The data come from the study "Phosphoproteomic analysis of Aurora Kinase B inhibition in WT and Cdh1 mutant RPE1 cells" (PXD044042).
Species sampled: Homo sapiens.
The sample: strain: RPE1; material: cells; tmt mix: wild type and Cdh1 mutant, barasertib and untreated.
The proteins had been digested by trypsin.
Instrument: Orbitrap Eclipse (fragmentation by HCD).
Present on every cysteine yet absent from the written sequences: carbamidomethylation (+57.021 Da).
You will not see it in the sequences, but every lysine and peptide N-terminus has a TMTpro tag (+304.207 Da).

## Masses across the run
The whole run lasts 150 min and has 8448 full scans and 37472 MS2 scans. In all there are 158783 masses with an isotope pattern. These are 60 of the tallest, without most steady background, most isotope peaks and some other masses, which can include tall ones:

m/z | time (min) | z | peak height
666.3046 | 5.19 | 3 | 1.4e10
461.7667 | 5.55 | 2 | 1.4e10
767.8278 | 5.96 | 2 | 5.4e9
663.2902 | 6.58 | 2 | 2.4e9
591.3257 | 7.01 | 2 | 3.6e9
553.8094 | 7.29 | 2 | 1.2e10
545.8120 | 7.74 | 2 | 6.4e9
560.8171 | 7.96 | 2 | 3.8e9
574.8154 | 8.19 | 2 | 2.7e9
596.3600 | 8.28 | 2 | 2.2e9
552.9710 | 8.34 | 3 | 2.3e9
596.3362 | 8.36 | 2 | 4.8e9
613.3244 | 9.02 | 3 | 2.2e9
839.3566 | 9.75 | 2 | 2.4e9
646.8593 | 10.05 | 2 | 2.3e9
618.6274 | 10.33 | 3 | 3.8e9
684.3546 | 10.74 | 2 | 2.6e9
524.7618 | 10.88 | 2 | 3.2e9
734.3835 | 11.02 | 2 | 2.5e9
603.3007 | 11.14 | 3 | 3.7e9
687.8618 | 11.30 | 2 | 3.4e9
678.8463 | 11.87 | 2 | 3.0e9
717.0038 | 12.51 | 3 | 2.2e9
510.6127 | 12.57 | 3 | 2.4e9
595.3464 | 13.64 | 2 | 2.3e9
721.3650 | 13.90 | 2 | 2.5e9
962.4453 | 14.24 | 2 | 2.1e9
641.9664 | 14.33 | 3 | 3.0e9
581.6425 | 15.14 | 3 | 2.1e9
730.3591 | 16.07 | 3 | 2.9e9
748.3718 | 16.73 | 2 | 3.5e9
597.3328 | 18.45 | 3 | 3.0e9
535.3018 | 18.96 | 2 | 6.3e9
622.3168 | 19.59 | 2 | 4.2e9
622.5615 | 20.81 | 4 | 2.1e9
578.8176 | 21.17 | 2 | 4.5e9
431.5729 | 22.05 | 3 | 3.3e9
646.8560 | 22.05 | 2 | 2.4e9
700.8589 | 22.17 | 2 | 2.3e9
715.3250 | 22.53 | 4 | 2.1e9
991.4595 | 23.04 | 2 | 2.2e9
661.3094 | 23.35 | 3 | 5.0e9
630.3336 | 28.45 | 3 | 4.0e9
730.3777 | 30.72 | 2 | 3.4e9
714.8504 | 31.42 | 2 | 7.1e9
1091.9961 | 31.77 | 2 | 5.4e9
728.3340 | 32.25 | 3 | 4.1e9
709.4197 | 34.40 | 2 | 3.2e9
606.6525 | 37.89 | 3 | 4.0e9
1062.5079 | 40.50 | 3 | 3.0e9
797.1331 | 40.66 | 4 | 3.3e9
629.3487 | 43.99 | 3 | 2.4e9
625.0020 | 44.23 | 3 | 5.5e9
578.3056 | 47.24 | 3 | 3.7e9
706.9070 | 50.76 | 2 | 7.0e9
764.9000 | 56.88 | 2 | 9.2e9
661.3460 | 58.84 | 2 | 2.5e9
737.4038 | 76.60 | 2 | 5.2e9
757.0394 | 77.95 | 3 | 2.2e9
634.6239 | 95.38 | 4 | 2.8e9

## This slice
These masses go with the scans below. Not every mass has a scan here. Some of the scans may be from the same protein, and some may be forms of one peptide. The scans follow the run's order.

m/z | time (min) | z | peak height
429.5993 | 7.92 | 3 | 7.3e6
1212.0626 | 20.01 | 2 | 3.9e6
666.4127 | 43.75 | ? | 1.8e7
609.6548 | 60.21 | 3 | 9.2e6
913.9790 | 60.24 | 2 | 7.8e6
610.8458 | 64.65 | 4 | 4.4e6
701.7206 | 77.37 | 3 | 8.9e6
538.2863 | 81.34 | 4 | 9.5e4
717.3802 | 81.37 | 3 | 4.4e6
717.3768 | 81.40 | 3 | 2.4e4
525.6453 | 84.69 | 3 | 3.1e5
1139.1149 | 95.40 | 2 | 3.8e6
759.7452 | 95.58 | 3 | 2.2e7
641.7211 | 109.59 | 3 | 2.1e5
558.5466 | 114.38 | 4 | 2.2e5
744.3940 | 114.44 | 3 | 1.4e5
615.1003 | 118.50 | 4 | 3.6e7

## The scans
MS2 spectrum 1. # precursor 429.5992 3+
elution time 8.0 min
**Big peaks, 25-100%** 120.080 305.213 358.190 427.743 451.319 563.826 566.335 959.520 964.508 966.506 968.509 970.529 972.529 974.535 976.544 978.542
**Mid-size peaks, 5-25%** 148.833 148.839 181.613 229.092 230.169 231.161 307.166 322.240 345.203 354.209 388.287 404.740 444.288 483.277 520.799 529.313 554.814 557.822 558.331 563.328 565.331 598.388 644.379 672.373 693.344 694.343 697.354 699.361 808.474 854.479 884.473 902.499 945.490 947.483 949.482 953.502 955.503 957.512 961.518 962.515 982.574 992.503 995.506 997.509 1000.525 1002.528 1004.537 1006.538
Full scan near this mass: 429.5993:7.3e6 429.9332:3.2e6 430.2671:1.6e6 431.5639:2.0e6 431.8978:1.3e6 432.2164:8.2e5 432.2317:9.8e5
Possible identities:
1. GRGGGFK, highly likely, 85%
From: Fragile X messenger ribonucleoprotein 1 (FMR1, Q06787)
Fragment annotation:
120.080,imm(F)
305.213,tag ion
345.203,b5++
451.319,y1
558.331,b3-NH3
598.388,y2
672.373,b5-NH3

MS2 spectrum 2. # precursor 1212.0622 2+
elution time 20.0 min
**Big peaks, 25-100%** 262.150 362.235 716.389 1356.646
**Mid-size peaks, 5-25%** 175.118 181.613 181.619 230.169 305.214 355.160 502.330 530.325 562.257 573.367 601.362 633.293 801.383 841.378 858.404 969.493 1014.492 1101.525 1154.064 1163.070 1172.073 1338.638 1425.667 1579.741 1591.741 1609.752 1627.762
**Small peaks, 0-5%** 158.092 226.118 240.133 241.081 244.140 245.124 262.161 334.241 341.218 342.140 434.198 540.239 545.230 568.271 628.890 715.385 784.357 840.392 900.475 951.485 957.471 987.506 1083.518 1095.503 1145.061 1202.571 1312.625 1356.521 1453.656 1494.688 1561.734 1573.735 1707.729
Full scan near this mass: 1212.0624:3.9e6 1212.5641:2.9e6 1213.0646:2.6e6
Possible identities:
1. GQGTSTCSTAGSNSSRGSSSSR, about even, 60%
From: Roundabout homolog 3 (ROBO3, Q96MS0), if the peptide is right
Fragment annotation:
158.092,y1-NH3
175.118,y1
244.140,y2-H2O
245.124,y2-NH3
262.150,y2
305.214,tag ion
334.241,a1
362.235,b1
562.257,y6-H2O
1083.518,b8
1312.625,b11

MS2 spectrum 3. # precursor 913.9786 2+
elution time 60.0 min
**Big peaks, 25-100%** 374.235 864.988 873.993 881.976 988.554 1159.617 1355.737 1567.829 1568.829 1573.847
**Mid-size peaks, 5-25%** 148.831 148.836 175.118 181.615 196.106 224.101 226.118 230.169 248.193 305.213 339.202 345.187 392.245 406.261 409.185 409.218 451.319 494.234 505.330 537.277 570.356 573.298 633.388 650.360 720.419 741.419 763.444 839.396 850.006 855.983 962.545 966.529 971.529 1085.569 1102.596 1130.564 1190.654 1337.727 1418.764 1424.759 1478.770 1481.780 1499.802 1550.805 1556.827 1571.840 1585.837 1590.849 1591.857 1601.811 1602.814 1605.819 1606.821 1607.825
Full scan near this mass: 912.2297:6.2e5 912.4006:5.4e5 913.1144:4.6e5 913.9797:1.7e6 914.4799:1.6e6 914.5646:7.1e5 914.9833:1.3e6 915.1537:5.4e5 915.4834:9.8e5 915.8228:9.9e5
Possible identities:
1. S(ph)PVGNPQLIQFSR, almost certain, 99%
From: Meiosis regulator and mRNA stability factor 1 (MARF1, Q9Y4F3)
Fragment annotation:
175.118,y1
305.213,tag ion
339.202,int PQL
409.218,y3
537.277,y4
570.356,b3-H3PO4
650.360,y5
741.419,b5-H3PO4
763.444,y6
839.396,b5
864.988,parent-H3PO4++
966.529,b7-H3PO4
971.529,y8-NH3
988.554,y8
1085.569,y9-NH3
1102.596,y9
1159.617,y10
1337.727,y12-H2O
1355.737,y12

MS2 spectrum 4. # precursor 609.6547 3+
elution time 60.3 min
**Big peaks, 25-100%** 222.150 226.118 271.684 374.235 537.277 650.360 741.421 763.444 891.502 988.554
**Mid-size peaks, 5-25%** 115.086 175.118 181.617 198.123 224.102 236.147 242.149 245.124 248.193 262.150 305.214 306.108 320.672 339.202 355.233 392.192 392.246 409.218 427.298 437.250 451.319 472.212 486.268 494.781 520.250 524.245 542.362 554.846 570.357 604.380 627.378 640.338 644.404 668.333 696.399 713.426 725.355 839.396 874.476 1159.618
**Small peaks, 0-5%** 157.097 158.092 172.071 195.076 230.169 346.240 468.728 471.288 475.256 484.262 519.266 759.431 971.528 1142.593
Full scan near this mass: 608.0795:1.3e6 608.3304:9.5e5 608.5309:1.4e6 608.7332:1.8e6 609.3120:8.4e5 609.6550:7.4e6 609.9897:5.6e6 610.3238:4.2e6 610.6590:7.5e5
The same neutral mass as scan 3, at another charge and at about the same time. The peaks in common include scan 3's b5, y1, y3, y4, y5, y6, y8 and y10.
Possible identities:
1. S(ph)PVGNPQLIQFSR, almost certain, 99%
From: Meiosis regulator and mRNA stability factor 1 (MARF1, Q9Y4F3)
Fragment annotation:
157.097,int VG
158.092,y1-NH3
172.071,int GN
175.118,y1
198.123,int PQ-CO
226.118,int PQ
242.149,int QL
245.124,y2-NH3
262.150,y2
305.214,tag ion
339.202,int PQL
355.233,int QLI
392.192,y3-NH3
409.218,y3
437.250,y7-H2O++
471.288,b2-H3PO4
472.212,b1
486.268,y8-NH3++
494.781,y8++
519.266,y4-H2O
520.250,y4-NH3
537.277,y4
570.357,b3-H3PO4
627.378,b4-H3PO4
640.338,a3
650.360,y5
668.333,b3
725.355,b4
741.421,b5-H3PO4
763.444,y6
839.396,b5
874.476,y7-NH3
891.502,y7
971.528,y8-NH3
988.554,y8
1142.593,y10-NH3
1159.618,y10

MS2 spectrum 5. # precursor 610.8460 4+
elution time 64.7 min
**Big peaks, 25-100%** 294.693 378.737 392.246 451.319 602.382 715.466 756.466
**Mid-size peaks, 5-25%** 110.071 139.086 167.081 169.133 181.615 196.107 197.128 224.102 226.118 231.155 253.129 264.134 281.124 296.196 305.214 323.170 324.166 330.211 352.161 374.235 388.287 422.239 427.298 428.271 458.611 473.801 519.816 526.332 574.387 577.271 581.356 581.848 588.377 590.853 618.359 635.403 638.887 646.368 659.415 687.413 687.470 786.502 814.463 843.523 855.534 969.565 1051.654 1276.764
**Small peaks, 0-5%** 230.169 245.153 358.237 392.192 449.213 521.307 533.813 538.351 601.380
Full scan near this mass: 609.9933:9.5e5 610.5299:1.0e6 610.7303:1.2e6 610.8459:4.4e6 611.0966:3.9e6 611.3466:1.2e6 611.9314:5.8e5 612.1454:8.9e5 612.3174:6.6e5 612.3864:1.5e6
Possible identities:
1. SPLLAGGS(ph)PPQPVVPAHK, almost certain, 99%
From: Nucleoporin NUP35 (NUP35, Q8NFH5)
Fragment annotation:
110.071,imm(H)
169.133,int PV-CO
197.128,int PV
226.118,int PQ
294.693,y2++
296.196,int PVV
305.214,tag ion
323.170,int PPQ
330.211,y3++
378.737,y4++
392.246,b1
422.239,int PQPV
428.271,y5++
451.319,y1
458.611,y10+++
521.307,int PQPVV
526.332,y7++
574.387,a3
581.848,y8-NH3++
588.377,y2
602.382,b3
618.359,int PPQPVV
638.887,y9++
659.415,y3
687.413,y10++
687.470,a4
715.466,b4
756.466,y4
786.502,b5
814.463,y14-H3PO4++
843.523,b6
855.534,y5
969.565,b8-H3PO4
1051.654,y7
1276.764,y9

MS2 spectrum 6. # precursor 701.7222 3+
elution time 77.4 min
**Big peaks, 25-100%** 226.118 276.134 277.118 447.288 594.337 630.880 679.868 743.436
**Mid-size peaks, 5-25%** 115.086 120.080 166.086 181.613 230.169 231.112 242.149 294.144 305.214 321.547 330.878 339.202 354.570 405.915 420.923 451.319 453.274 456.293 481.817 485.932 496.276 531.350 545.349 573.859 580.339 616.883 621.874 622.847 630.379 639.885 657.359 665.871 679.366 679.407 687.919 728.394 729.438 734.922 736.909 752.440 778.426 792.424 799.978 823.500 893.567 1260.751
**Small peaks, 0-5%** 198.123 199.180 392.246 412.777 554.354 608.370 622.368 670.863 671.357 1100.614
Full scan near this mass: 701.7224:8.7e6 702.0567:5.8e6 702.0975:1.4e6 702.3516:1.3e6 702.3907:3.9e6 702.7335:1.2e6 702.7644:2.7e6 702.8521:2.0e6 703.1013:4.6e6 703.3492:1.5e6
Possible identities:
1. SKS(ph)PVGNPQLIQF, almost certain, 99%
From: Meiosis regulator and mRNA stability factor 1 (MARF1, Q9Y4F3)
Fragment annotation:
120.080,imm(F)
166.086,y1
198.123,int PQ-CO
226.118,int PQ
242.149,int QL
276.134,y2-H2O
277.118,y2-NH3
294.144,y2
305.214,tag ion
339.202,int PQL
392.246,b1
412.777,b2++
447.288,b3-H3PO4++
496.276,b3++
545.349,b5-H3PO4++
573.859,b6-H3PO4++
594.337,b5++
622.847,b6++
630.880,b7-H3PO4++
670.863,b7-H2O++
671.357,b7-NH3++
679.407,b8-H3PO4++
679.868,b7++
728.394,b8++
743.436,b9-H3PO4++
792.424,b9++
799.978,b10-H3PO4++
893.567,b3-H3PO4
1260.751,b7-H3PO4

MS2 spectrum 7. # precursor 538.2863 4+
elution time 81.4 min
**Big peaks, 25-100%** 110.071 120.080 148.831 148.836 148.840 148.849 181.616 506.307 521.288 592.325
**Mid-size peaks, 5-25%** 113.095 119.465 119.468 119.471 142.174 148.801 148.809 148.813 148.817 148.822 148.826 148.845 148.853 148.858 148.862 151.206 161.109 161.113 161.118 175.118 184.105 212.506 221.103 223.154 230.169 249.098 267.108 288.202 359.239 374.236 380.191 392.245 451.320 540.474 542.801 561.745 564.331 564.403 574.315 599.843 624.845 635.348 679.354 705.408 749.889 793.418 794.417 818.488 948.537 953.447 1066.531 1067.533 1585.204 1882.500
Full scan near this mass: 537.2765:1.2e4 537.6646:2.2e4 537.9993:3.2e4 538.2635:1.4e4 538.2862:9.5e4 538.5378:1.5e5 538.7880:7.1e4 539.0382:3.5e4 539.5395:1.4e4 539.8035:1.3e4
Possible identities:
1. SEAIIEHLCASEFALR, almost certain, 99%
From: Secreted frizzled-related protein 1 (SFRP1, Q8N474)
Fragment annotation:
110.071,imm(H)
120.080,imm(F)
175.118,y1
288.202,y2
359.239,y3
380.191,int IEH
392.245,b1
506.307,y4
521.288,b2
542.801,b7++
564.331,a3
574.315,b3-H2O
592.325,b3
635.348,y5
679.354,b9++
705.408,b4
793.418,y7
818.488,b5
953.447,y8
1066.531,y9

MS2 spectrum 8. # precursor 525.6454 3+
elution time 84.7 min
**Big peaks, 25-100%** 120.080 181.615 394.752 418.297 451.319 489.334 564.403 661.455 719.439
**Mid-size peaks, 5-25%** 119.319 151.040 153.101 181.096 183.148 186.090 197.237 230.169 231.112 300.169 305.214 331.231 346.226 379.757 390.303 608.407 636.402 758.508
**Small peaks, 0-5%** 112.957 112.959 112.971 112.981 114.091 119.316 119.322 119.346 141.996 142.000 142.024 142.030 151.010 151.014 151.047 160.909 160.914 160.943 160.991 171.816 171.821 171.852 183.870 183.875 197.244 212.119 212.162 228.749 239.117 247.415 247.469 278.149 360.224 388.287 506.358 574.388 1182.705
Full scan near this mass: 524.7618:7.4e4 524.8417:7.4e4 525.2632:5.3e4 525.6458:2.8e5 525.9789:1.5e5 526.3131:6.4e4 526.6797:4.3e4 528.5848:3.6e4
Possible identities:
1. LAFT(ph)PPIK, almost certain, 99%
From: Nucleoporin NUP35 (NUP35, Q8NFH5)
Fragment annotation:
120.080,imm(F)
305.214,tag ion
331.231,y3++
379.757,y4++
390.303,a1
418.297,b1
451.319,y1
489.334,b2
564.403,y2
608.407,a3
636.402,b3
661.455,y3
719.439,b4-H3PO4
758.508,y4

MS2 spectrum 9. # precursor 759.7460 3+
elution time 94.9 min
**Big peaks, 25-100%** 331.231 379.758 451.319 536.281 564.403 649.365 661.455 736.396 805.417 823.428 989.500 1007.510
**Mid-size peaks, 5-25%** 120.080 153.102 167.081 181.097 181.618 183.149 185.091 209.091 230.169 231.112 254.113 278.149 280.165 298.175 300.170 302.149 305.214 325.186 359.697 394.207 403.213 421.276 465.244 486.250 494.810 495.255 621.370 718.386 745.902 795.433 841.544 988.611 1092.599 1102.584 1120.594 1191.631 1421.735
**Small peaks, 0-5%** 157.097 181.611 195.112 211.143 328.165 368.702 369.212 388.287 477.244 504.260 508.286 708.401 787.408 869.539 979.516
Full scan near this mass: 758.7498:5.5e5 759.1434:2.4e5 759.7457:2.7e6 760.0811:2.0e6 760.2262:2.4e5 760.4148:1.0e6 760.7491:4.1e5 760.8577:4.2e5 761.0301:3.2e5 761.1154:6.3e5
Against scan 8, the neutral mass is about 702.30 Da heavier. Shared peaks include that scan's y1, y2, y3, y3++ and y4++. Shifted by that mass: that scan's b1 to 1120.594 (b8 here), b2 to 1191.631 (b9 here).
Possible identities:
1. CALSSPSLAFT(ph)PPIK, almost certain, 99%
From: Nucleoporin NUP35 (NUP35, Q8NFH5)
Fragment annotation:
120.080,imm(F)
157.097,int SP-CO
167.081,int SP-H2O
183.149,int PI-CO
185.091,int SP
195.112,int PP
211.143,int PI
280.165,int PSL-H2O
298.175,int PSL
305.214,tag ion
331.231,y3++
369.212,int PSLA
379.758,y4++
421.276,y5-H3PO4++
451.319,y1
465.244,b1
494.810,y6-H3PO4++
508.286,a2
536.281,b2
564.403,y2
621.370,a3
649.365,b3
661.455,y3
708.401,a4
718.386,b4-H2O
736.396,b4
795.433,a5
805.417,b5-H2O
823.428,b5
841.544,y5-H3PO4
979.516,a7
988.611,y6-H3PO4
989.500,b7-H2O
1007.510,b7
1092.599,a8
1102.584,b8-H2O
1120.594,b8
1191.631,b9
1421.735,b11-H3PO4

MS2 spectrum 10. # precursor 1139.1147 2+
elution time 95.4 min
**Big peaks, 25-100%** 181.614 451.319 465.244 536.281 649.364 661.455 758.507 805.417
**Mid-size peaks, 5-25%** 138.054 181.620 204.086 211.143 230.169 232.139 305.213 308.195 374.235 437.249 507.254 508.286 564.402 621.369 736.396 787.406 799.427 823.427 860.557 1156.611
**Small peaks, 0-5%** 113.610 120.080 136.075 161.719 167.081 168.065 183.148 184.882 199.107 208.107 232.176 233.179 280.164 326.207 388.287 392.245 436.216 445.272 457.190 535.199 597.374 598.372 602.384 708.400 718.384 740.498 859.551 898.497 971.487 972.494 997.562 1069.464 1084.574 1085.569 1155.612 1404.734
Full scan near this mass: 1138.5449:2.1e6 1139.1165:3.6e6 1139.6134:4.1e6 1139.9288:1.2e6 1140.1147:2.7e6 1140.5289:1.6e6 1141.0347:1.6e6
Same neutral mass as scan 9, in a different charge state. A modification may sit on another residue here, which would move the fragments between the two sites. The peaks in common include that scan's b1, b2, b3, b4, y1, y2 and y3.
Possible identities:
1. CALSS(ph)PSLAFTPPIK, about even, 50%
2. CALSSPS(ph)LAFTPPIK, about even, 45%
The site of the modification is ambiguous.
From: Nucleoporin NUP35 (NUP35, Q8NFH5)
Fragment annotation (best match):
120.080,imm(F)
183.148,int PI-CO
199.107,int TP
211.143,int PI
305.213,tag ion
308.195,int PPI
437.249,a1
451.319,y1
465.244,b1
508.286,a2
536.281,b2
564.402,y2
621.369,a3
649.364,b3
661.455,y3
708.400,a4
718.384,b4-H2O
736.396,b4
740.498,y4-H2O
758.507,y4
805.417,b5-H3PO4
859.551,y5
1069.464,b7-H2O

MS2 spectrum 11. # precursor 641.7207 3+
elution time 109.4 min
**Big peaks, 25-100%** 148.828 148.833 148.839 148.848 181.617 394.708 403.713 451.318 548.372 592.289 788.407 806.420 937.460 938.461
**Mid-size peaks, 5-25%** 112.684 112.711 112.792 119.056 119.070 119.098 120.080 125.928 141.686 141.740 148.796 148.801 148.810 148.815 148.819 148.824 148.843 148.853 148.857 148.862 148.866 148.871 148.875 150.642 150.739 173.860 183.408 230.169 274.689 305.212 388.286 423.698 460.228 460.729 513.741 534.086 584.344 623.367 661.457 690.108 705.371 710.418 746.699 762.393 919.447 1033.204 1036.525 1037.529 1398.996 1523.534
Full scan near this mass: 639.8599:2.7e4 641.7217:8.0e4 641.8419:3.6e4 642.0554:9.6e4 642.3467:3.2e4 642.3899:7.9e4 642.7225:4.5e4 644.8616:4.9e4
Possible identities:
1. GDDITMVLILPK, almost certain, 99%
From: Antithrombin-III (SERPINC1, P41361, Bos taurus), a common contaminant
Fragment annotation:
274.689,y2++
305.212,tag ion
451.318,y1
548.372,y2
592.289,b3
661.457,y3
705.371,b4
788.407,b5-H2O
806.420,b5
919.447,b6-H2O
937.460,b6
938.461,b6 isotope
1036.525,b7

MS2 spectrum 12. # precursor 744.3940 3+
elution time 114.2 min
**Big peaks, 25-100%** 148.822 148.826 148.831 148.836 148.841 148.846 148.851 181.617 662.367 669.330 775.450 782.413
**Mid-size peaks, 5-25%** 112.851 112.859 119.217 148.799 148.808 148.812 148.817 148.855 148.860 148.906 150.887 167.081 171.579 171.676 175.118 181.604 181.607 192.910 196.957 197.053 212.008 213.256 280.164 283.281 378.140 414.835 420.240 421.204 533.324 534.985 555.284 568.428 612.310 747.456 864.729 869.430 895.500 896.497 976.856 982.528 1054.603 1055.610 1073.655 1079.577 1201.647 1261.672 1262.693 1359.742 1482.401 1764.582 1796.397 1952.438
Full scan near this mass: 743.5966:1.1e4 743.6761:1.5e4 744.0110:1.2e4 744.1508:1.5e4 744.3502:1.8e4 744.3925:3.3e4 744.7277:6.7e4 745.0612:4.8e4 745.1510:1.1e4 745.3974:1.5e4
Possible identities:
1. DLELPLS(ph)PSLLGGPGPER, almost certain, 99%
From: ETS domain-containing protein Elk-1 (ELK1, P19419)
Fragment annotation:
175.118,y1
378.140,int PLS(ph)
420.240,b1
533.324,b2
555.284,y5
612.310,y6
662.367,b3
669.330,y7
747.456,a4
775.450,b4
782.413,y8
895.500,y9
982.528,y10
1054.603,b7-H3PO4
1055.610,b7-H3PO4 isotope
1079.577,y11

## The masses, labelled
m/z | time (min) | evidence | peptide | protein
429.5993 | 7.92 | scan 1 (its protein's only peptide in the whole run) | GRGGGFK | FMR1 (rests on one peptide)
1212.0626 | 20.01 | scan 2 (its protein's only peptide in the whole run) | GQGTSTCSTAGSNSSRGSSSSR (uncertain) | ROBO3, if the peptide is right (rests on one peptide)
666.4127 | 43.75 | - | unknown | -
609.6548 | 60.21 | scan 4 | S(ph)PVGNPQLIQFSR | MARF1
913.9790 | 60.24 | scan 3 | S(ph)PVGNPQLIQFSR | MARF1
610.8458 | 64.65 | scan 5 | SPLLAGGS(ph)PPQPVVPAHK | NUP35
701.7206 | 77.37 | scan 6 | SKS(ph)PVGNPQLIQF | MARF1
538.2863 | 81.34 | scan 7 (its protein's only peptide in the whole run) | SEAIIEHLCASEFALR | SFRP1 (rests on one peptide)
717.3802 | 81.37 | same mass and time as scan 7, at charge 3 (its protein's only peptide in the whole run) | SEAIIEHLCASEFALR | SFRP1 (rests on one peptide)
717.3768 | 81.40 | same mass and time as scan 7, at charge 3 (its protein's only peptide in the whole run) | SEAIIEHLCASEFALR | SFRP1 (rests on one peptide)
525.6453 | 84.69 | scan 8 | LAFT(ph)PPIK | NUP35
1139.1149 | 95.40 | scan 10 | CALSS(ph)PSLAFTPPIK (site uncertain) | NUP35
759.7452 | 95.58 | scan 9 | CALSSPSLAFT(ph)PPIK | NUP35
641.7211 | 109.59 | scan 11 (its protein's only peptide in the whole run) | GDDITMVLILPK | SERPINC1 of Bos taurus, a contaminant (rests on one peptide)
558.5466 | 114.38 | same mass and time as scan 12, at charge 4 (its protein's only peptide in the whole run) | DLELPLS(ph)PSLLGGPGPER | ELK1 (rests on one peptide)
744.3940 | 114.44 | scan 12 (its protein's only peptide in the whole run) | DLELPLS(ph)PSLLGGPGPER | ELK1 (rests on one peptide)
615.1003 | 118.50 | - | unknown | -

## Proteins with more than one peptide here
- Scans 3, 4 and 6: 2 peptides of Meiosis regulator and mRNA stability factor 1 (MARF1, Q9Y4F3). These scans cover residues 1091-1105 of its 1742 residues.
- Scans 5, 8, 9 and 10: 3 peptides of Nucleoporin NUP35 (NUP35, Q8NFH5). These scans cover residues 66-83 and 255-269 of its 326 residues.